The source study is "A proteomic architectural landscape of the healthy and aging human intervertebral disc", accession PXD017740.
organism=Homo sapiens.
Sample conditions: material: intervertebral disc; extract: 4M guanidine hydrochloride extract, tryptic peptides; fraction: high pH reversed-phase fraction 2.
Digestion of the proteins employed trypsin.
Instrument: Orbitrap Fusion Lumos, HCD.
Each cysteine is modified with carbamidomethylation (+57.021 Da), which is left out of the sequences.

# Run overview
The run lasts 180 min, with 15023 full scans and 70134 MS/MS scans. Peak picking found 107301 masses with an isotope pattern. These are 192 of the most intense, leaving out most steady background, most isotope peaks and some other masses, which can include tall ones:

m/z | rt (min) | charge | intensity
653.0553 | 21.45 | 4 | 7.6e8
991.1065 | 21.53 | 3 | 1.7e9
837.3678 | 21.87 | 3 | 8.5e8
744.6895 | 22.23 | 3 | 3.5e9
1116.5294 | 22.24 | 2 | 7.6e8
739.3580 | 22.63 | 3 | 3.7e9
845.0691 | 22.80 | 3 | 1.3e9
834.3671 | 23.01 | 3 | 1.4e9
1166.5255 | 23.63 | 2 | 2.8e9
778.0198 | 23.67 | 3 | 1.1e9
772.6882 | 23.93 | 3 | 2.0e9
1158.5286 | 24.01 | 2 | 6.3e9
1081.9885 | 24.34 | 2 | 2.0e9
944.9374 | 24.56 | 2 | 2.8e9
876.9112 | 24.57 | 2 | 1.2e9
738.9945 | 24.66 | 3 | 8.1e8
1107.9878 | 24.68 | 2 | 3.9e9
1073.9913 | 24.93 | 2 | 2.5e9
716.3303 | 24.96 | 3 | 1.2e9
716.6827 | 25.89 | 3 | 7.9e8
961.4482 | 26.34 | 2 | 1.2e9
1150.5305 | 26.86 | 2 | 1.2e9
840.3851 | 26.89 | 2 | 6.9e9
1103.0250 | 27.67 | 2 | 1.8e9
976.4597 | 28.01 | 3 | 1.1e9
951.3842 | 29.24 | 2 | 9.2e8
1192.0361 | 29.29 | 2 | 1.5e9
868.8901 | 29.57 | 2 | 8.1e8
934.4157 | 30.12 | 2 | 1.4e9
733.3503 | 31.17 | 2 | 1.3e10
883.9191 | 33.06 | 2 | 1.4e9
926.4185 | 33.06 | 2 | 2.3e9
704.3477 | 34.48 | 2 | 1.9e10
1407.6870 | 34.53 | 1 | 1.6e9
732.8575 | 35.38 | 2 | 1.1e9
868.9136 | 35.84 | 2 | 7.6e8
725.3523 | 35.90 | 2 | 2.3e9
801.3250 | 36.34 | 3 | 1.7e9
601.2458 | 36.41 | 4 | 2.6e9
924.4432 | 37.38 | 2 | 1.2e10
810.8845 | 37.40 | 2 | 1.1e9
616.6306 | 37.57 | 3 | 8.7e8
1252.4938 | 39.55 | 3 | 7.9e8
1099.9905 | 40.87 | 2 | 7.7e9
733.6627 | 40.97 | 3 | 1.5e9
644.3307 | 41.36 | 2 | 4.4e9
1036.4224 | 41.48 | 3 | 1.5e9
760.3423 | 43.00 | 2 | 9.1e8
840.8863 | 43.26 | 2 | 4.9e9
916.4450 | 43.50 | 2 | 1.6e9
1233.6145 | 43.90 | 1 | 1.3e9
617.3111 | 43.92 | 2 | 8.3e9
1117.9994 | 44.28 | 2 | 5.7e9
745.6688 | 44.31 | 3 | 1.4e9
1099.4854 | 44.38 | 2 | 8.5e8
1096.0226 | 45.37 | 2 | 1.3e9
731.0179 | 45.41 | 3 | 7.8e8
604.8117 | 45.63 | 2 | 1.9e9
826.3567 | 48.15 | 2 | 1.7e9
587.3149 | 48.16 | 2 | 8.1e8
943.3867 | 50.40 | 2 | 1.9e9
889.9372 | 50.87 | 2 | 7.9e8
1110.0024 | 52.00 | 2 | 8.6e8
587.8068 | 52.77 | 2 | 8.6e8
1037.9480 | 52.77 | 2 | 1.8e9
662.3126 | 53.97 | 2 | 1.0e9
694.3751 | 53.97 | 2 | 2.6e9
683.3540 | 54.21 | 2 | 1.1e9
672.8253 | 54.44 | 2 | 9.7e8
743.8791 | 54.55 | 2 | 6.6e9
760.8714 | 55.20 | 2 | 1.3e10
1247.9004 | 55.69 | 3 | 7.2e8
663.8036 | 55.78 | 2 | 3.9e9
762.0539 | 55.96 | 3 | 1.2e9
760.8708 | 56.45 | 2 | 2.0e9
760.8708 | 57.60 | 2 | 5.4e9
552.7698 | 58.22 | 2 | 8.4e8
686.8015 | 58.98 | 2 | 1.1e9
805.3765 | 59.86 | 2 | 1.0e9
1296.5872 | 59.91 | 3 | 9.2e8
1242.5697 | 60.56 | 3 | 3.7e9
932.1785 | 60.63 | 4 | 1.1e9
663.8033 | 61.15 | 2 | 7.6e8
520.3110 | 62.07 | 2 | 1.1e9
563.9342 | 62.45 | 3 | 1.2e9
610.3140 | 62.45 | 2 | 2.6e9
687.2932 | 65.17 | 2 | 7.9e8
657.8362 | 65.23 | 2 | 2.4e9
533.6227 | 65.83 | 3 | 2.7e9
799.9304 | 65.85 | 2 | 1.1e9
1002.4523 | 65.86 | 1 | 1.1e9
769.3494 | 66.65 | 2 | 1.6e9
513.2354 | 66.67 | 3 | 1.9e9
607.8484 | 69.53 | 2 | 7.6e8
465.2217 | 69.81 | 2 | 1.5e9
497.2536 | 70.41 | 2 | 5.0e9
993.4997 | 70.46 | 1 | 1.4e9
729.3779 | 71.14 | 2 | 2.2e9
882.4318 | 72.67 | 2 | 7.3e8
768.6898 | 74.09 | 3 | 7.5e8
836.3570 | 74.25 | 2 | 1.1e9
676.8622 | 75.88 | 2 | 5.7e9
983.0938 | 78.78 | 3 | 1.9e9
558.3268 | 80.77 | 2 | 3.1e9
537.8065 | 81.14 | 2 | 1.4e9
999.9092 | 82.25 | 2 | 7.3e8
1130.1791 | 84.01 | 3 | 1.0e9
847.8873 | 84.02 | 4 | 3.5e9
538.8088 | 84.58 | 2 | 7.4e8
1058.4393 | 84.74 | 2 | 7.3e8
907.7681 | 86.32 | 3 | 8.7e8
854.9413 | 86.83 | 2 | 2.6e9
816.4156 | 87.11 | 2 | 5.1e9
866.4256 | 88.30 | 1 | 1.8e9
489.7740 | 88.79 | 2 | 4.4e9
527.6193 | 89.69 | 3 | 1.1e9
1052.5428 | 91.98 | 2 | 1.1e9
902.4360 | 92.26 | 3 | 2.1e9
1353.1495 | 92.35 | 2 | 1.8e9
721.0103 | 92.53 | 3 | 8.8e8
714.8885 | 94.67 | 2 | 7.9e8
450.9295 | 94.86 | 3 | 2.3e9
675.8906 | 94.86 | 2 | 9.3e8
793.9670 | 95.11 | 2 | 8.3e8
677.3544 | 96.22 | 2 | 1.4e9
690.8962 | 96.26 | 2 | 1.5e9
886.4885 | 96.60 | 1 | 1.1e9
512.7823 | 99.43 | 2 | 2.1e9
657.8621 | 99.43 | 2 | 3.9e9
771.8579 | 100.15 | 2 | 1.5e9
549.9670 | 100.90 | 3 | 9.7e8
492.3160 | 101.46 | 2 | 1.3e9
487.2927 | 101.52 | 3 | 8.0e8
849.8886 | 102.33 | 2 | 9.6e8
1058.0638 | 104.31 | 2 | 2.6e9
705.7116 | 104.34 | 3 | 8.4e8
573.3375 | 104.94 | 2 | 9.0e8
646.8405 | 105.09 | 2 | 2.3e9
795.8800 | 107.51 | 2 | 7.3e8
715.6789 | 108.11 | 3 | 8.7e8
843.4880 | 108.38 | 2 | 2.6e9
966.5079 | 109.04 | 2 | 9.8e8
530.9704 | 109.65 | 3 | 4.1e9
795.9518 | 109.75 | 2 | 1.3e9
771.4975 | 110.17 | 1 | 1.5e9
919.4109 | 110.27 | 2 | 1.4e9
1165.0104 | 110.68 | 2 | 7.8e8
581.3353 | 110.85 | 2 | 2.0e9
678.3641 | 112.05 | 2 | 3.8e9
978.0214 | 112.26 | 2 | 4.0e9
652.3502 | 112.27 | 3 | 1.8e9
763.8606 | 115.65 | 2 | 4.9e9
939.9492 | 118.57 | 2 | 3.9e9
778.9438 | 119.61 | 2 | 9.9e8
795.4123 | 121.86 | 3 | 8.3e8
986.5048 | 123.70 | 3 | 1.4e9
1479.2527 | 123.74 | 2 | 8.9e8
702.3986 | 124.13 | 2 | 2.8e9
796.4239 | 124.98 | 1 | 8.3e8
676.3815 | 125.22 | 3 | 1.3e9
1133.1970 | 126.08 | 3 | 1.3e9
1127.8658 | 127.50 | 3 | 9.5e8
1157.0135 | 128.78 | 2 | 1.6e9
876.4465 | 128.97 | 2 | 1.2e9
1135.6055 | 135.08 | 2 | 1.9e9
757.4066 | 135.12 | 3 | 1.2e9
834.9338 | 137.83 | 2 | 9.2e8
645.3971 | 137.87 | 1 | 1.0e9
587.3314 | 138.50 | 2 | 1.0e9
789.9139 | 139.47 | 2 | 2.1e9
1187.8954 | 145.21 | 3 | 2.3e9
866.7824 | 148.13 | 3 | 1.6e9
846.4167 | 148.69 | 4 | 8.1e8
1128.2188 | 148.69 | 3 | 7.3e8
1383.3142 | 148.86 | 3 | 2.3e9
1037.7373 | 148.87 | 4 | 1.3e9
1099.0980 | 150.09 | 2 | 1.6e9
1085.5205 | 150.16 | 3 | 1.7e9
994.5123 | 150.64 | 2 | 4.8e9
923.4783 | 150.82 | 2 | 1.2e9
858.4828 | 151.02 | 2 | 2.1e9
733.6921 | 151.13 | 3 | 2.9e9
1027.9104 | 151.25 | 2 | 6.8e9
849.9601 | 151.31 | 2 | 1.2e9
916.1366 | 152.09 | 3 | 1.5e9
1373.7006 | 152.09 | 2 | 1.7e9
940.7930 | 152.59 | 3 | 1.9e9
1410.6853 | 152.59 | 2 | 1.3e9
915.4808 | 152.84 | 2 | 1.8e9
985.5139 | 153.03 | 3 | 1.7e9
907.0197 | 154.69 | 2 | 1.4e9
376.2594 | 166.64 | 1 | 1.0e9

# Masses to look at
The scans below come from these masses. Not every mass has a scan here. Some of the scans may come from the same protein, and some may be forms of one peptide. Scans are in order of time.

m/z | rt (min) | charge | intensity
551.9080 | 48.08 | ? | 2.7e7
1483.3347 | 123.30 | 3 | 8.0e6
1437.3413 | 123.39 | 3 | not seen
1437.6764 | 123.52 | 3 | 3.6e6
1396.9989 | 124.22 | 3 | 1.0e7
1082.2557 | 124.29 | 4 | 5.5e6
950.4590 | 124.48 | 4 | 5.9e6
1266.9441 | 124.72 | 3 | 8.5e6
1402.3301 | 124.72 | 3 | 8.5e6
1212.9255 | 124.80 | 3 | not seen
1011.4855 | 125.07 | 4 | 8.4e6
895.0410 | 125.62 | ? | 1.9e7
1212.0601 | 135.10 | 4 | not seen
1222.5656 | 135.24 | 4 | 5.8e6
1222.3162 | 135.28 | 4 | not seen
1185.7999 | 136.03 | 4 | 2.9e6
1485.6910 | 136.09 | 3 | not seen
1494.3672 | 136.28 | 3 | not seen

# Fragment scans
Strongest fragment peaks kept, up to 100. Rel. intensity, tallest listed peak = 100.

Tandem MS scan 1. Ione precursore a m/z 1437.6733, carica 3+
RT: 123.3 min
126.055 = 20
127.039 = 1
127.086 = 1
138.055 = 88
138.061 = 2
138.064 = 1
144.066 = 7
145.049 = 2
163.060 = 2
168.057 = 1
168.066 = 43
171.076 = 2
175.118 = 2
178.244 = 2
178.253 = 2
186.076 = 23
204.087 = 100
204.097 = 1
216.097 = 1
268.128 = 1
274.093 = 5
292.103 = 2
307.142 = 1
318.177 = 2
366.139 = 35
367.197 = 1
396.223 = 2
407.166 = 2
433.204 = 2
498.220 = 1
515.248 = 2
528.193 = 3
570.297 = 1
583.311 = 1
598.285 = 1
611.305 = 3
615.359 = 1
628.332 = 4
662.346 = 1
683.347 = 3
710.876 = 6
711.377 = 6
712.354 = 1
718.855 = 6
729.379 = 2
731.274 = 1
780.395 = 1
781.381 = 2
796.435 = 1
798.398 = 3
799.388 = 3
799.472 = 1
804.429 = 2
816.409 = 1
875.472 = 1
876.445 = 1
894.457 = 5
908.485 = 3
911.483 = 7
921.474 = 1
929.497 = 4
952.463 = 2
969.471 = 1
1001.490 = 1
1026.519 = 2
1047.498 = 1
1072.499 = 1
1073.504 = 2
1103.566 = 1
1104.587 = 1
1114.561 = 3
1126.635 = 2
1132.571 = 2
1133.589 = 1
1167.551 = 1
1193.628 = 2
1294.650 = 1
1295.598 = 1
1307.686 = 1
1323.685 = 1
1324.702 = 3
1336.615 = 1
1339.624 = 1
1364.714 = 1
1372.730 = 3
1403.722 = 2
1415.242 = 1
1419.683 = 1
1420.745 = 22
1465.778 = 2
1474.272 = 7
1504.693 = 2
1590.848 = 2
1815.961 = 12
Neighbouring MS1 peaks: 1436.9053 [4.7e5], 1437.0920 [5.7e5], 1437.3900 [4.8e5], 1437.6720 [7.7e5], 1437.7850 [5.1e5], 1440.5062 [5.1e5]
Top hit: IADTNITSIPQGLPPSLTELHLDGNK, glycosylated (about 1566 Da of glycan, composition uncertain), taking the precursor as the M+1 isotope peak (90%)
From: Decorin (DCN, P07585)
Peak identities: y3 +GNK = 318.177 | y4 +D = 433.204 | y6 +HL = 683.347 | y7 +L = 796.435 | y9 +TE = 1026.519 | y12 +PSL = 1323.685 | y12 2+ = 662.346 | y13 +P = 1420.745 | y13 2+ = 710.876 | y15 +GL = 1590.848 | y17 +PQ = 1815.961 | y17 2+ = 908.485 | b5 = 515.248 | b6 +I = 628.332 | b7 +T = 729.379 | b8 +S = 816.409 | b9 +I = 929.497 | b13 = 1324.702 | y13-NH3 = 1403.722 | b5-NH3 = 498.220 | b6-NH3 = 611.305 | b7-NH3 = 712.354 | b8-H2O = 798.398 | b8-NH3 = 799.388 | b9-H2O = 911.483 | b12-H2O = 1193.628 | b13-NH3 = 1307.686 | HexNAc fragment = 138.055 | HexNAc fragment = 144.066 | HexNAc-2H2O = 168.066 | HexNAc-H2O = 186.076 | HexNAc = 204.087 | HexHexNAc = 366.139 | Hex2HexNAc = 528.193 | Y0 2+ = 1372.730 | Y1 2+ = 1474.272 | int. TN = 216.097 | int. IPQG = 396.223 | y13 2+ 13C = 711.377

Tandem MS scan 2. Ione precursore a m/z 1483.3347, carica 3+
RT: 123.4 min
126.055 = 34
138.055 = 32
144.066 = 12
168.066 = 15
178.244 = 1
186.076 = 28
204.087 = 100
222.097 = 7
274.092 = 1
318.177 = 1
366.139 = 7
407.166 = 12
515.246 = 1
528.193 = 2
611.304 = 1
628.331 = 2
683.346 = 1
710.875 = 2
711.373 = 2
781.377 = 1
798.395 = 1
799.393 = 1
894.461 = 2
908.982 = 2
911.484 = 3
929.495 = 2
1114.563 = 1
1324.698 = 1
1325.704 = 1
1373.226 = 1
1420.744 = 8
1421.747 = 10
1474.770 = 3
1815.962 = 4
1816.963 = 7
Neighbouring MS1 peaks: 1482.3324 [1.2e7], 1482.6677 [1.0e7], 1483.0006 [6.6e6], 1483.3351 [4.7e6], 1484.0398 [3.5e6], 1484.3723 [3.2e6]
Top hit: none found

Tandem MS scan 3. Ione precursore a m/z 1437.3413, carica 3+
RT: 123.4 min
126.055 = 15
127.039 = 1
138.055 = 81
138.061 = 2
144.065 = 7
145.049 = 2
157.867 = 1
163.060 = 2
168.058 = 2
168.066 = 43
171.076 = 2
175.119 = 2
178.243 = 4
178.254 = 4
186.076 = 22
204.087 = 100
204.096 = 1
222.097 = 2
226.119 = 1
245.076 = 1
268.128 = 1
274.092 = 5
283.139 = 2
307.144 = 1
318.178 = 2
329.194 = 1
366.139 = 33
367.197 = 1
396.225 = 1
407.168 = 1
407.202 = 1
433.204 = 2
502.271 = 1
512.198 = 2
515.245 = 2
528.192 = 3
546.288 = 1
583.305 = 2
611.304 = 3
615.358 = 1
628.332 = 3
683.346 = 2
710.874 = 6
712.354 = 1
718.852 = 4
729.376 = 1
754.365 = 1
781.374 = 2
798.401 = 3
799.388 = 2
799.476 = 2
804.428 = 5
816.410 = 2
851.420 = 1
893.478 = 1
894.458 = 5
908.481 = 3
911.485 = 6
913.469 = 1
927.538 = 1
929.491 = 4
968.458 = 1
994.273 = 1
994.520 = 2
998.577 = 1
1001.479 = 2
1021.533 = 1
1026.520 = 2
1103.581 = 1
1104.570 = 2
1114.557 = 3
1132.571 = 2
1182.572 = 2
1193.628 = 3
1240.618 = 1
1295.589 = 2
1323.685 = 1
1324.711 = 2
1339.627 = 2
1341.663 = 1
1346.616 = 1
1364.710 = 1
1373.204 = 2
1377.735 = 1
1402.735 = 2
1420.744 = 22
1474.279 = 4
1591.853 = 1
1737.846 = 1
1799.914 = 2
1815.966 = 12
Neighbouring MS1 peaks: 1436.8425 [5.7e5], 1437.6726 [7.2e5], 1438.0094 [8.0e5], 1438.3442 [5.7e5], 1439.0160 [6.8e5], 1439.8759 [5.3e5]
Top hit: IADTN[Glycan:HexNAc3Hex5Fuc1]ITSIPQGLPPSLTELHLDGNK (90%)
From: Decorin (DCN, P07585)
Peak identities: y3 +GNK = 318.178 | y4 +D = 433.204 | y5 +L = 546.288 | y6 +H = 683.346 | y9 +TEL = 1026.520 | y12 +PSL = 1323.685 | y13 +P = 1420.744 | y13 2+ = 710.874 | y17 = 1815.966 | y17 2+ = 908.481 | b5 = 515.245 | b6 +I = 628.332 | b7 +T = 729.376 | b8 +S = 816.410 | b9 +I = 929.491 | b13 = 1324.711 | y13-H2O = 1402.735 | b6-NH3 = 611.304 | b7-NH3 = 712.354 | b8-H2O = 798.401 | b8-NH3 = 799.388 | b9-H2O = 911.485 | HexNAc fragment = 138.055 | HexNAc fragment = 144.065 | HexNAc-2H2O = 168.066 | HexNAc-H2O = 186.076 | HexNAc = 204.087 | HexHexNAc = 366.139 | HexHexNAcFuc = 512.198 | Hex2HexNAc = 528.192 | Y1 2+ = 1474.279 | Y4 2+ = 1737.846 | int. PQ = 226.119 | int. PQG = 283.139 | int. IPQG = 396.225

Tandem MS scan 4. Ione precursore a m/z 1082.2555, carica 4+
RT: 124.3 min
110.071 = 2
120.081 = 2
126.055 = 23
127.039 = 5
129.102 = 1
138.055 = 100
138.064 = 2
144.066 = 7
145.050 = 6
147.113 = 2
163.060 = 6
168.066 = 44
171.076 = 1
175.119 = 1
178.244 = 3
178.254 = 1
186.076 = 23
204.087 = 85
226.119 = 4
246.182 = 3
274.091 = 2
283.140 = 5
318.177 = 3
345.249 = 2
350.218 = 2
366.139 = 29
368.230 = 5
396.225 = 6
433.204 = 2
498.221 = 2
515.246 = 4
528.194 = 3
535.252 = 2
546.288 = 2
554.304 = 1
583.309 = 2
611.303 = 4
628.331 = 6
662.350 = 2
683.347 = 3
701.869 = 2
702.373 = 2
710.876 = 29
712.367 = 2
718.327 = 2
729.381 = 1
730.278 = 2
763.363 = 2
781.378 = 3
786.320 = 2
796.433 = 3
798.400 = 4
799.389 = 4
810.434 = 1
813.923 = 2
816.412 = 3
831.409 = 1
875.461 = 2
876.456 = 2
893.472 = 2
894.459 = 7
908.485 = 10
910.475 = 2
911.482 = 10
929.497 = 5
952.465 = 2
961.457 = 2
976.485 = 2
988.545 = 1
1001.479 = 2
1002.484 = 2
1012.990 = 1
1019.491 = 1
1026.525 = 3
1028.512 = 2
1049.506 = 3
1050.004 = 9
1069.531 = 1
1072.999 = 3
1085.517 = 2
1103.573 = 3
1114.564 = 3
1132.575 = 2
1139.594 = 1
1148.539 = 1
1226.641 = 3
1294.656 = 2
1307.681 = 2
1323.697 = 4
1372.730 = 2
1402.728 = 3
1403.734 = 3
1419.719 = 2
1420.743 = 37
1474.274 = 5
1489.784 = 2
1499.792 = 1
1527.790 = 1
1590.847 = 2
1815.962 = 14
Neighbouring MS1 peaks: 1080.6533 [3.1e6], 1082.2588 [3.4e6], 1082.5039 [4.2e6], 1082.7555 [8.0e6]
Top hit: IADTNITSIPQGLPPSLTELHLDGNK with an N-glycan of about 1582 Da, composition not settled (90%)
From: Decorin (DCN, P07585)
Peak identities: y1 +K = 147.113 | y3 +GN = 318.177 | y4 +D = 433.204 | y5 +L = 546.288 | y6 +H = 683.347 | y7 +L = 796.433 | y9 +TE = 1026.525 | y11 +SL = 1226.641 | y12 +P = 1323.697 | y12 2+ = 662.350 | y13 +P = 1420.743 | y13 2+ = 710.876 | y15 +GL = 1590.847 | y17 +PQ = 1815.962 | y17 2+ = 908.485 | b5 = 515.246 | b6 +I = 628.331 | b7 +T = 729.381 | b8 +S = 816.412 | b9 +I = 929.497 | y1-H2O = 129.102 | y13-H2O = 1402.728 | y13-H2O 2+ = 701.869 | b5-NH3 = 498.221 | b6-NH3 = 611.303 | b8-H2O = 798.400 | b8-NH3 = 799.389 | b9-H2O = 911.482 | b13-NH3 = 1307.681 | HexNAc fragment = 138.055 | HexNAc fragment = 144.066 | HexNAc-2H2O = 168.066 | HexNAc-H2O = 186.076 | HexNAc = 204.087 | HexHexNAc = 366.139 | Hex2HexNAc = 528.194 | Y0 2+ = 1372.730 | Y1 2+ = 1474.274 | int. PQ = 226.119 | int. PQG = 283.140 | int. IPQG = 396.225 | H immonium = 110.071 | y13-H2O 2+ 13C = 702.373 | y13-H2O 13C = 1403.734

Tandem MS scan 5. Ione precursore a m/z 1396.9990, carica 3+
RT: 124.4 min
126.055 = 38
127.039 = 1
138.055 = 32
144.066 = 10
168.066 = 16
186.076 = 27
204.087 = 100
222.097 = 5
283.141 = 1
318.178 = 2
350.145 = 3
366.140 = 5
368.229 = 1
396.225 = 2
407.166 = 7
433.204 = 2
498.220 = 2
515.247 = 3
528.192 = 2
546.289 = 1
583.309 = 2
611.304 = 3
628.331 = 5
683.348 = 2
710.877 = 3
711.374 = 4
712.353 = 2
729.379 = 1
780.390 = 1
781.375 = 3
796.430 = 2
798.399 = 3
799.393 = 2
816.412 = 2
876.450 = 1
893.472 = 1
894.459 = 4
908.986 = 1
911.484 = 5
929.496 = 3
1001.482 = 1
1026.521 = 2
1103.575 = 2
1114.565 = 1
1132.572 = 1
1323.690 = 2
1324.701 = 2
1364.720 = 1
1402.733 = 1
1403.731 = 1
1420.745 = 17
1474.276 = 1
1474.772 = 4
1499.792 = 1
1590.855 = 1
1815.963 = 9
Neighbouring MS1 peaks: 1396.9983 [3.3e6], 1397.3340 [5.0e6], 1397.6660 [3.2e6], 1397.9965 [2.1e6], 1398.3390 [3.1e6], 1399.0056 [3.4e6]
Top hit: unknown

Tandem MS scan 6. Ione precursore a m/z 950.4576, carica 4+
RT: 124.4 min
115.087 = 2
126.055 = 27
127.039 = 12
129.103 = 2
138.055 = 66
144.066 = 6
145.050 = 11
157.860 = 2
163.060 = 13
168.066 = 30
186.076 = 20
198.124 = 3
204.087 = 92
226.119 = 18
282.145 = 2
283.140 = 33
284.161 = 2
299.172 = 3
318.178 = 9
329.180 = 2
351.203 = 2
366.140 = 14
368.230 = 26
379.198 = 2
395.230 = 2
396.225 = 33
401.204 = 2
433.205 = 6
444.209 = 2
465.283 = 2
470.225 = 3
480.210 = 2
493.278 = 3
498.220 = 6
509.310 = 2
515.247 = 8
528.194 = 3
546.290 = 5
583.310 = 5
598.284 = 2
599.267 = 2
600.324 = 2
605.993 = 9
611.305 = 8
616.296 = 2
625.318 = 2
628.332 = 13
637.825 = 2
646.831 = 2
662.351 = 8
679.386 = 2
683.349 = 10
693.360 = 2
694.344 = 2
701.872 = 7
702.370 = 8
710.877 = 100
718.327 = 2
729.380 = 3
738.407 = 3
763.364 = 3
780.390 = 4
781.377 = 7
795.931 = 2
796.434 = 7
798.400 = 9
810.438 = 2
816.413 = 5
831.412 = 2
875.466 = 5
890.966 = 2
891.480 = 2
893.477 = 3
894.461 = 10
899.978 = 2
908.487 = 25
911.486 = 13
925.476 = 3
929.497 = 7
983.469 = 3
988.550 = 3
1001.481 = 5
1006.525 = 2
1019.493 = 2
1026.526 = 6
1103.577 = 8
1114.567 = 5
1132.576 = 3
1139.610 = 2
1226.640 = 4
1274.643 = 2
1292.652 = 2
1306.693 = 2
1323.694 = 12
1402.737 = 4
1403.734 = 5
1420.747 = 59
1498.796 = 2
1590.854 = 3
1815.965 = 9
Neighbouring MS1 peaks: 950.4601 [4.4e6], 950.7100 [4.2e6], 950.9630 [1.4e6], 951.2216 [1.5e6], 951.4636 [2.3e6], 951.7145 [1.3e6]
Top hit: no peptide assigned

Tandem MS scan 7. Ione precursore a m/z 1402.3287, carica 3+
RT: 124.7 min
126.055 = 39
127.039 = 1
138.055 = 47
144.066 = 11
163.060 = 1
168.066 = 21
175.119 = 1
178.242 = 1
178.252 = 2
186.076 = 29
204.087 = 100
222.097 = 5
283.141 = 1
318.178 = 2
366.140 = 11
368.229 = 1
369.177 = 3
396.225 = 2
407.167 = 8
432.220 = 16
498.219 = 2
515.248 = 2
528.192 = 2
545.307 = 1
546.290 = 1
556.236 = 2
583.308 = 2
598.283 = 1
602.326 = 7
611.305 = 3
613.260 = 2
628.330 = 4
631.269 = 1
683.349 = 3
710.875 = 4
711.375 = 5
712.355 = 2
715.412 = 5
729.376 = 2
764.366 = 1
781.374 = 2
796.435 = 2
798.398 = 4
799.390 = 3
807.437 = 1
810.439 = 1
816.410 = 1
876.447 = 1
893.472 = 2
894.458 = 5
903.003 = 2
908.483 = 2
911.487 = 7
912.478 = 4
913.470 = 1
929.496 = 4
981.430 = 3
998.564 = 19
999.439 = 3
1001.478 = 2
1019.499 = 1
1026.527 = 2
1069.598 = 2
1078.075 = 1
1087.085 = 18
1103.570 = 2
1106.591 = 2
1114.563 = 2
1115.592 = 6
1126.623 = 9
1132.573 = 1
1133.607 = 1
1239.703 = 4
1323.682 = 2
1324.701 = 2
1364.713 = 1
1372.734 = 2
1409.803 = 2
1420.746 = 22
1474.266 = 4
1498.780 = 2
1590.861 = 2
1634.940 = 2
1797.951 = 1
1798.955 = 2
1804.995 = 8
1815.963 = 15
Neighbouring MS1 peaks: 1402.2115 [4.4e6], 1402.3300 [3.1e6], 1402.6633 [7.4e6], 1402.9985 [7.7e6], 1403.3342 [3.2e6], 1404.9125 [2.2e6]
Top hit: IADTN[Glycan:HexNAc4Hex4]ITSIPQGLPPSLTELHLDGNK (90%)
From: Decorin (DCN, P07585)
Peak identities: y3 +GNK = 318.178 | y5 +LD = 546.290 | y6 +H = 683.349 | y7 +L = 796.435 | y12 = 1323.682 | y13 +P = 1420.746 | y13 2+ = 710.875 | y15 +GL = 1590.861 | y17 +PQ = 1815.963 | y17 2+ = 908.483 | b5 = 515.248 | b6 +I = 628.330 | b7 +T = 729.376 | b8 +S = 816.410 | b9 +I = 929.496 | b13 = 1324.701 | y17-H2O = 1797.951 | y17-NH3 = 1798.955 | y21-H2O 2+ = 1106.591 | b5-NH3 = 498.219 | b6-NH3 = 611.305 | b7-H2O = 711.375 | b7-NH3 = 712.355 | b8-H2O = 798.398 | b8-NH3 = 799.390 | b9-H2O = 911.487 | b9-NH3 = 912.478 | HexNAc fragment = 138.055 | HexNAc fragment = 144.066 | HexNAc-2H2O = 168.066 | HexNAc-H2O = 186.076 | HexNAc = 204.087 | HexHexNAc = 366.140 | Hex2HexNAc = 528.192 | Y0 2+ = 1372.734 | Y1 2+ = 1474.266 | int. PQG = 283.141 | int. IPQG = 396.225

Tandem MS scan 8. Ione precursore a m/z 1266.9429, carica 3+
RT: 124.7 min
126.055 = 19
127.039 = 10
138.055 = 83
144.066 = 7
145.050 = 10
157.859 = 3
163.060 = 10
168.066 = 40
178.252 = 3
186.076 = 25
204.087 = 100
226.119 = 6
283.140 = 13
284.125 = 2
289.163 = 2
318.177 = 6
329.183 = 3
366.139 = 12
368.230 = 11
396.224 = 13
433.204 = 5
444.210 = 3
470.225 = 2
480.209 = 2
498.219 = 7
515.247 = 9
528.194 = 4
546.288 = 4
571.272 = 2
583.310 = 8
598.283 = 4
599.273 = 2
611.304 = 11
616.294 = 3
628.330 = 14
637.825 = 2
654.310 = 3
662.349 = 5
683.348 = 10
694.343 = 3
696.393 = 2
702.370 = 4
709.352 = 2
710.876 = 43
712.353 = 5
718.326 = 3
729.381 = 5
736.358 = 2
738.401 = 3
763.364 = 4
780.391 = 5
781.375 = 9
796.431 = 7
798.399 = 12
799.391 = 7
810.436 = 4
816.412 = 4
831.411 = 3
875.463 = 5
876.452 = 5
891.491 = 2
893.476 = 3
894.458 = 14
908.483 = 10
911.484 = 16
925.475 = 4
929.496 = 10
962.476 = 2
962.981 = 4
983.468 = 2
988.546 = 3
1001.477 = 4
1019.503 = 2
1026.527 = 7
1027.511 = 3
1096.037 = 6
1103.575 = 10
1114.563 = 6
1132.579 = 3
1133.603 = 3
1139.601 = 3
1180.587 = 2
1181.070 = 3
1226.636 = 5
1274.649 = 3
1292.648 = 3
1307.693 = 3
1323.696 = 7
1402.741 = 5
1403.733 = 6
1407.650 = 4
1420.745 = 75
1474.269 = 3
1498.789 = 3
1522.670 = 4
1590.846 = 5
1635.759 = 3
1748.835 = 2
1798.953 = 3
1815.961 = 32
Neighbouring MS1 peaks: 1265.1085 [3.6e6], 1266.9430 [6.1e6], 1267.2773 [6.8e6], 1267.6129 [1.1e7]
Top hit: unknown

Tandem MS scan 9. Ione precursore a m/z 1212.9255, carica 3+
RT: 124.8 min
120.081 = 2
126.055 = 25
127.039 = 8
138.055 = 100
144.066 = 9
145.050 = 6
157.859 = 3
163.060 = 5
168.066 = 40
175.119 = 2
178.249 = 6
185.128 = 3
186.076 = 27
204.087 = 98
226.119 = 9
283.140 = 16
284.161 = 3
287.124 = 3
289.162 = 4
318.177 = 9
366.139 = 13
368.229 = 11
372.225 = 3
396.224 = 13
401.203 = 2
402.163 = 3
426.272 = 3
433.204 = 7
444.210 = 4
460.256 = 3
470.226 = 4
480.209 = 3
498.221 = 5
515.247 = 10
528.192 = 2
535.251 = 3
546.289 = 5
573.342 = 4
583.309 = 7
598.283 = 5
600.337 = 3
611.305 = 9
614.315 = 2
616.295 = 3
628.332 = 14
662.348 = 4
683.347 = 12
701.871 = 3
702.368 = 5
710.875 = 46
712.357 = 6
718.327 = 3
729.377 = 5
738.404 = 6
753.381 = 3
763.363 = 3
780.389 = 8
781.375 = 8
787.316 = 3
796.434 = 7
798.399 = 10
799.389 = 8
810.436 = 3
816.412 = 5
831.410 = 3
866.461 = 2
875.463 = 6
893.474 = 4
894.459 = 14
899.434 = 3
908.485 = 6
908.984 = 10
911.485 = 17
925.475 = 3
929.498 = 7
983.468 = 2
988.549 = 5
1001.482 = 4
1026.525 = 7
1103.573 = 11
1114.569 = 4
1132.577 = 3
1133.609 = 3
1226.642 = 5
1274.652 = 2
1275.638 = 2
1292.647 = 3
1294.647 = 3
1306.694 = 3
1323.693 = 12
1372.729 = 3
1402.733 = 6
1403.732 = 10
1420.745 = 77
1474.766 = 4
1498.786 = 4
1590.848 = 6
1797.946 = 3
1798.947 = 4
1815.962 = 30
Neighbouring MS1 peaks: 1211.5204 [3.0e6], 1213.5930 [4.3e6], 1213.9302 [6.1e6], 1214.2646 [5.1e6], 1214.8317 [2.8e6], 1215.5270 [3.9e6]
Top hit: no peptide assigned

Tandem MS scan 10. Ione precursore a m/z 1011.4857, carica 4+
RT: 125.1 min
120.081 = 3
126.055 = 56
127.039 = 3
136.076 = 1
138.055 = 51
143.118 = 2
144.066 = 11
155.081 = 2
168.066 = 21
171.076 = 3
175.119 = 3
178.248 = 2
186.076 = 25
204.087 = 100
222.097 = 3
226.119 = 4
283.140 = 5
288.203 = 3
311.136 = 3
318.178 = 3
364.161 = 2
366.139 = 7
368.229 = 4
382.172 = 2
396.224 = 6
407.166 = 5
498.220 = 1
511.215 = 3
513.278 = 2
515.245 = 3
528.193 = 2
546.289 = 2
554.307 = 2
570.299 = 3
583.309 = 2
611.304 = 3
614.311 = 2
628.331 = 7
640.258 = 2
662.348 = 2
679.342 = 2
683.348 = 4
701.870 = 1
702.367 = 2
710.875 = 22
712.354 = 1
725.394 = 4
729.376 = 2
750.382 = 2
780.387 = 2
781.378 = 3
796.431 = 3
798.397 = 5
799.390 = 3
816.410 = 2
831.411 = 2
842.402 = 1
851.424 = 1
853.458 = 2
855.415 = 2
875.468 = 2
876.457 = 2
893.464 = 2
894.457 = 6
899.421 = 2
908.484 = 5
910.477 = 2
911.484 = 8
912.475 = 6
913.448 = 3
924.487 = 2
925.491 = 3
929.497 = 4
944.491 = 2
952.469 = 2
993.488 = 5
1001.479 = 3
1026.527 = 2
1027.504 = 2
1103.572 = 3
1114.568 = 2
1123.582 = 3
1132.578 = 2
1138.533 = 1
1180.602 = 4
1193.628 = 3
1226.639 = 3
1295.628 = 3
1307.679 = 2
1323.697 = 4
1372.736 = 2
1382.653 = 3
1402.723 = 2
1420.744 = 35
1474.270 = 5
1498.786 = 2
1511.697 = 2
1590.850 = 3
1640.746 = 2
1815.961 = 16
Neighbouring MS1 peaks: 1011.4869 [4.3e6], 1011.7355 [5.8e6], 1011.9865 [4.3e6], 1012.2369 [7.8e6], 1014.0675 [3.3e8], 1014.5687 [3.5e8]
Top hit: IADTN[Glycan:HexNAc4Hex3]ITSIPQGLPPSLTELHLDGNK (90%)
From: Decorin (DCN, P07585)
Peak identities: y3 +GNK = 318.178 | y5 +LD = 546.289 | y6 +H = 683.348 | y7 +L = 796.431 | y11 = 1226.639 | y12 +P = 1323.697 | y12 2+ = 662.348 | y13 +P = 1420.744 | y13 2+ = 710.875 | y15 +GL = 1590.850 | y17 +PQ = 1815.961 | y17 2+ = 908.484 | b5 = 515.245 | b6 +I = 628.331 | b7 +T = 729.376 | b8 +S = 816.410 | b9 +I = 929.497 | y13-H2O = 1402.723 | y13-H2O 2+ = 701.870 | y13-NH3 2+ = 702.367 | b5-NH3 = 498.220 | b6-NH3 = 611.304 | b7-NH3 = 712.354 | b8-H2O = 798.397 | b8-NH3 = 799.390 | b9-H2O = 911.484 | b9-NH3 = 912.475 | b12-H2O = 1193.628 | b13-NH3 = 1307.679 | HexNAc fragment = 138.055 | HexNAc fragment = 144.066 | HexNAc-2H2O = 168.066 | HexNAc-H2O = 186.076 | HexNAc = 204.087 | HexHexNAc = 366.139 | Hex2HexNAc = 528.193 | Y0 2+ = 1372.736 | Y1 2+ = 1474.270 | int. PQ = 226.119 | int. PQG = 283.140 | int. IPQG = 396.224

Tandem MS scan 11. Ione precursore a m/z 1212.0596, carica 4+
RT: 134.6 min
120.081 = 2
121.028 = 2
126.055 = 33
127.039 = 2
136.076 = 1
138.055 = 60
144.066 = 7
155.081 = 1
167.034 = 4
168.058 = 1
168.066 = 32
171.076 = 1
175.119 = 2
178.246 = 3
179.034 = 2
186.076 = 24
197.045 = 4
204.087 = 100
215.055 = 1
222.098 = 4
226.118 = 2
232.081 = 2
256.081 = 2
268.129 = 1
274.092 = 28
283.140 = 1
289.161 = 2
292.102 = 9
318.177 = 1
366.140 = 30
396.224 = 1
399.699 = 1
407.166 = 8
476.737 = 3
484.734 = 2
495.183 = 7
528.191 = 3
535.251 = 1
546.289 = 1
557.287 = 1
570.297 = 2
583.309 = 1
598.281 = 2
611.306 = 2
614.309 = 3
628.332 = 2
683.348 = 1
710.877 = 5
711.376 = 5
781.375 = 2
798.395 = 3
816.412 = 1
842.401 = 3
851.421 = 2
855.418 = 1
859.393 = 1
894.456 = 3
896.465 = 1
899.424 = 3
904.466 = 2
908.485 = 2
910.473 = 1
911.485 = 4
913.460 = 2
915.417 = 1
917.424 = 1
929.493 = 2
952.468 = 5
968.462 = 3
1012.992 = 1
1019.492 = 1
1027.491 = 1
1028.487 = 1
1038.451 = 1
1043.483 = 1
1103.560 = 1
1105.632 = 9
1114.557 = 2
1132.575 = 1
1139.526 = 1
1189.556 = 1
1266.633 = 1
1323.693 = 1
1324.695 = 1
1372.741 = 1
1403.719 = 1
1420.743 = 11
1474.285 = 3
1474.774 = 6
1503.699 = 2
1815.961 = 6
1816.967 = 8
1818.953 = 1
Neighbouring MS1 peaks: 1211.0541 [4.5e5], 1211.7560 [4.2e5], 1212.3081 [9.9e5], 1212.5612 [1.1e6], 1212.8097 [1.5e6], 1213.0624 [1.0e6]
Top hit: no reliable match

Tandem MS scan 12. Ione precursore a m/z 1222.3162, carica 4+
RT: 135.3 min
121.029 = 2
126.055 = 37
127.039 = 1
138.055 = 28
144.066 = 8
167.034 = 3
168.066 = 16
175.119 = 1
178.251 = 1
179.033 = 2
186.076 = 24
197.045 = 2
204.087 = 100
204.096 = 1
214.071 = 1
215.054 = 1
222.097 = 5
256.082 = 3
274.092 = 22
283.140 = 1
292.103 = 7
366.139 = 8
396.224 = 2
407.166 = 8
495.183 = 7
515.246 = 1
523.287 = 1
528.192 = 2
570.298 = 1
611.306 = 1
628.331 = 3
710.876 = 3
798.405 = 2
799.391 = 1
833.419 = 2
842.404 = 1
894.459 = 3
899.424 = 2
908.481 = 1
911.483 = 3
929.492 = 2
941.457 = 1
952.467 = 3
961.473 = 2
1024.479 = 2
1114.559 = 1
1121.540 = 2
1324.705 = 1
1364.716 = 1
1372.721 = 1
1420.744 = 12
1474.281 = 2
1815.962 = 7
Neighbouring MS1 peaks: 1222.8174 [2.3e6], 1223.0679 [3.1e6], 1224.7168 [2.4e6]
Top hit: IADTNITSIPQGLPPSLTELHLDGNK, glycosylated (about 2142 Da of glycan, composition uncertain) (90%)
From: Decorin (DCN, P07585)
Peak identities: y13 = 1420.744 | y13 2+ = 710.876 | y17 = 1815.962 | y17 2+ = 908.481 | b5 = 515.246 | b6 +I = 628.331 | b9 +TSI = 929.492 | b13 = 1324.705 | b6-NH3 = 611.306 | b8-H2O = 798.405 | b8-NH3 = 799.391 | b9-H2O = 911.483 | HexNAc fragment = 138.055 | HexNAc fragment = 144.066 | HexNAc-2H2O = 168.066 | HexNAc-H2O = 186.076 | HexNAc = 204.087 | NeuAc-H2O = 274.092 | NeuAc = 292.103 | HexHexNAc = 366.139 | Hex2HexNAc = 528.192 | Y0 2+ = 1372.721 | Y1 2+ = 1474.281 | int. PQG = 283.140 | int. IPQG = 396.224

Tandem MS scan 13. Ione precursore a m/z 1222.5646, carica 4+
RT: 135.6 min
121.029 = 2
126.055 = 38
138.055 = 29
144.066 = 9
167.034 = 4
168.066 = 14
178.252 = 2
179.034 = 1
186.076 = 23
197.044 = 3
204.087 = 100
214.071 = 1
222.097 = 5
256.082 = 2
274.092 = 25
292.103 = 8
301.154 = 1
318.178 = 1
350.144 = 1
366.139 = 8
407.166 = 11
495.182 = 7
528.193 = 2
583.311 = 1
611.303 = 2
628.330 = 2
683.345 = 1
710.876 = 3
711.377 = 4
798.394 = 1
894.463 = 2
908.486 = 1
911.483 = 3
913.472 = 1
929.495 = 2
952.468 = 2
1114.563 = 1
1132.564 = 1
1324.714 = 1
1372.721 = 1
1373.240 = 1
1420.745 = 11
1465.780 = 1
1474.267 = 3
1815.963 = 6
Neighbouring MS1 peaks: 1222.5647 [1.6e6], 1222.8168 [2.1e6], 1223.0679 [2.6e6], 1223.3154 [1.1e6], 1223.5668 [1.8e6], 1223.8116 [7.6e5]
Top hit: IADTNITSIPQGLPPSLTELHLDGNK plus an N-glycan near 2143 Da; its composition is open (90%)
From: Decorin (DCN, P07585)
Peak identities: y3 +GNK = 318.178 | y6 +HLD = 683.345 | y13 = 1420.745 | y13 2+ = 710.876 | y17 = 1815.963 | y17 2+ = 908.486 | b6 = 628.330 | b9 +TSI = 929.495 | b13 = 1324.714 | y3-NH3 = 301.154 | b6-NH3 = 611.303 | b8-H2O = 798.394 | b9-H2O = 911.483 | HexNAc fragment = 138.055 | HexNAc fragment = 144.066 | HexNAc-2H2O = 168.066 | HexNAc-H2O = 186.076 | HexNAc = 204.087 | HexHexNAc = 366.139 | Hex2HexNAc = 528.193 | Y0 2+ = 1372.721 | Y1 2+ = 1474.267 | y13 2+ 13C = 711.377

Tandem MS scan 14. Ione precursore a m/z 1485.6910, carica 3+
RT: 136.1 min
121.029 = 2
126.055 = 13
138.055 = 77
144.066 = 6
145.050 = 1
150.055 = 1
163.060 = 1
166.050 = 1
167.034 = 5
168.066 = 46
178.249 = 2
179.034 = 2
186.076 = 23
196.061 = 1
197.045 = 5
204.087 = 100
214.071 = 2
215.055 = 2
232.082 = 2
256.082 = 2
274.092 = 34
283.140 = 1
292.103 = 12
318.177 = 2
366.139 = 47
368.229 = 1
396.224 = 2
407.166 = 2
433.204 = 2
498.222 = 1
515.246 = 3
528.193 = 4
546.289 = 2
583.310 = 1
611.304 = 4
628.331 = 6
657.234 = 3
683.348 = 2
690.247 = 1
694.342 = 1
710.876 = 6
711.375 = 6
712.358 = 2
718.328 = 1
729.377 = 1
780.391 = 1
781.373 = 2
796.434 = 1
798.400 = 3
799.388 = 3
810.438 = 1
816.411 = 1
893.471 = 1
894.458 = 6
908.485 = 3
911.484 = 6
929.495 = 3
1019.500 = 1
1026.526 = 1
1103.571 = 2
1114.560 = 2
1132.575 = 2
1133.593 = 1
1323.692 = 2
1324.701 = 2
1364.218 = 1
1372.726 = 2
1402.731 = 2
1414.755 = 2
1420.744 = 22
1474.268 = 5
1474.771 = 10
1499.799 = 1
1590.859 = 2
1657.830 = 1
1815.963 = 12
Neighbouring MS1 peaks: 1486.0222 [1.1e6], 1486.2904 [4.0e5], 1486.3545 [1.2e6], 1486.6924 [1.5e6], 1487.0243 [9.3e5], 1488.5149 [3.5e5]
Top hit: IADTN[Glycan:HexNAc3Hex5NeuAc1]ITSIPQGLPPSLTELHLDGNK (90%)
From: Decorin (DCN, P07585)
Peak identities: y3 +GNK = 318.177 | y4 +D = 433.204 | y5 +L = 546.289 | y6 +H = 683.348 | y7 +L = 796.434 | y12 = 1323.692 | y13 +P = 1420.744 | y13 2+ = 710.876 | y15 +GL = 1590.859 | y17 +PQ = 1815.963 | y17 2+ = 908.485 | b5 = 515.246 | b6 +I = 628.331 | b7 +T = 729.377 | b8 +S = 816.411 | b9 +I = 929.495 | b13 = 1324.701 | y13-H2O = 1402.731 | b5-NH3 = 498.222 | b6-NH3 = 611.304 | b7-NH3 = 712.358 | b8-H2O = 798.400 | b8-NH3 = 799.388 | b9-H2O = 911.484 | HexNAc fragment = 138.055 | HexNAc fragment = 144.066 | HexNAc-2H2O = 168.066 | HexNAc-H2O = 186.076 | HexNAc = 204.087 | NeuAc-H2O = 274.092 | NeuAc = 292.103 | HexHexNAc = 366.139 | Hex2HexNAc = 528.193 | HexHexNAcNeuAc = 657.234 | Y0 2+ = 1372.726 | Y1 2+ = 1474.268 | int. PQG = 283.140 | int. IPQG = 396.224 | y13 2+ 13C = 711.375 | Y1 2+ 13C = 1474.771

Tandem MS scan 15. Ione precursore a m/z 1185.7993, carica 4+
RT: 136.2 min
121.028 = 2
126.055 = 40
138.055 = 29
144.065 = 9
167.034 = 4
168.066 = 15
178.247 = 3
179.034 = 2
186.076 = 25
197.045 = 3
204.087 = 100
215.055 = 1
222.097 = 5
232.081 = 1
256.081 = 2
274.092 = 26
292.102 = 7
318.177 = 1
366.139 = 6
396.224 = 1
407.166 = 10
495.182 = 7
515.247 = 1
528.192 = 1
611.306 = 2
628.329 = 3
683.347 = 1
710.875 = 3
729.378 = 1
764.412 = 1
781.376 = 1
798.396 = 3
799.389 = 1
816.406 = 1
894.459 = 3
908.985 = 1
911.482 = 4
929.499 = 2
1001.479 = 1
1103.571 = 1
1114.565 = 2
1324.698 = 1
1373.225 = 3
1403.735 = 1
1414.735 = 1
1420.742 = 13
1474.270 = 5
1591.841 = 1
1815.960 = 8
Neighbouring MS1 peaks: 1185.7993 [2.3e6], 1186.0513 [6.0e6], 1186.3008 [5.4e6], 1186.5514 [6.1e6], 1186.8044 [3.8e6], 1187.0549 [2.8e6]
Top hit: unidentified

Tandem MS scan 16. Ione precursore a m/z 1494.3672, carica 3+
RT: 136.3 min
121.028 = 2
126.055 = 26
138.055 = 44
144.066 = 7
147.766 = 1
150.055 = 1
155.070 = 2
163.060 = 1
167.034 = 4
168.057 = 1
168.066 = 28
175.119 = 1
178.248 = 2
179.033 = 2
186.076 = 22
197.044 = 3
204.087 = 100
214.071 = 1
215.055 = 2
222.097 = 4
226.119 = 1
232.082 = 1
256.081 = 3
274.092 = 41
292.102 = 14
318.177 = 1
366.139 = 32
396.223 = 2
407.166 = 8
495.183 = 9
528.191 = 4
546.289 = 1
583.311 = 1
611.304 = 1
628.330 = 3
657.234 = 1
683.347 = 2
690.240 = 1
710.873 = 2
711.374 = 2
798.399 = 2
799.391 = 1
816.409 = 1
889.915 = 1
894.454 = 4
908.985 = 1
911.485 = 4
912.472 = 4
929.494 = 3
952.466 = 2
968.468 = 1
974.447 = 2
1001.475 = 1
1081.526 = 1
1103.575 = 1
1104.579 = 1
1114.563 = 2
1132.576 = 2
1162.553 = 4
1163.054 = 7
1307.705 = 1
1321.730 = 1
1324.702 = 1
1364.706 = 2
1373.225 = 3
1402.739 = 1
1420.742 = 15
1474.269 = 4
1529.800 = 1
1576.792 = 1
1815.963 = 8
Top hit: no confident match

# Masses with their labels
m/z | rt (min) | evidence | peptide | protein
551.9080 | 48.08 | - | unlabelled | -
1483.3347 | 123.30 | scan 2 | unlabelled | -
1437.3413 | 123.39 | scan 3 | IADTN[Glycan:HexNAc3Hex5Fuc1]ITSIPQGLPPSLTELHLDGNK | DCN
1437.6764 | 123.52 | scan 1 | IADTNITSIPQGLPPSLTELHLDGNK, glycosylated (about 1566 Da of glycan, composition uncertain), taking the precursor as the M+1 isotope peak | DCN
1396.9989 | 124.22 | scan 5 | unlabelled | -
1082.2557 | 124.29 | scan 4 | IADTNITSIPQGLPPSLTELHLDGNK carrying about 1582 Da of N-glycan of unsettled composition | DCN
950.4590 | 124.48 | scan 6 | unlabelled | -
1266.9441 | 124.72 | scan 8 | unlabelled | -
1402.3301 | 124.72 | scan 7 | IADTN[Glycan:HexNAc4Hex4]ITSIPQGLPPSLTELHLDGNK | DCN
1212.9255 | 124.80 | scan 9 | unlabelled | -
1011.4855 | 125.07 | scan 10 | IADTN[Glycan:HexNAc4Hex3]ITSIPQGLPPSLTELHLDGNK | DCN
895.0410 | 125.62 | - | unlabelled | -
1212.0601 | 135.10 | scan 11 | unlabelled | -
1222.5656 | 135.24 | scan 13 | IADTNITSIPQGLPPSLTELHLDGNK with an N-glycan of about 2143 Da, composition not settled | DCN
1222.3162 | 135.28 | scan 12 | IADTNITSIPQGLPPSLTELHLDGNK, glycosylated (about 2142 Da of glycan, composition uncertain) | DCN
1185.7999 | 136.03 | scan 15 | unlabelled | -
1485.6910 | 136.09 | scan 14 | IADTN[Glycan:HexNAc3Hex5NeuAc1]ITSIPQGLPPSLTELHLDGNK | DCN
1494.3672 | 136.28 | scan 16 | unlabelled | -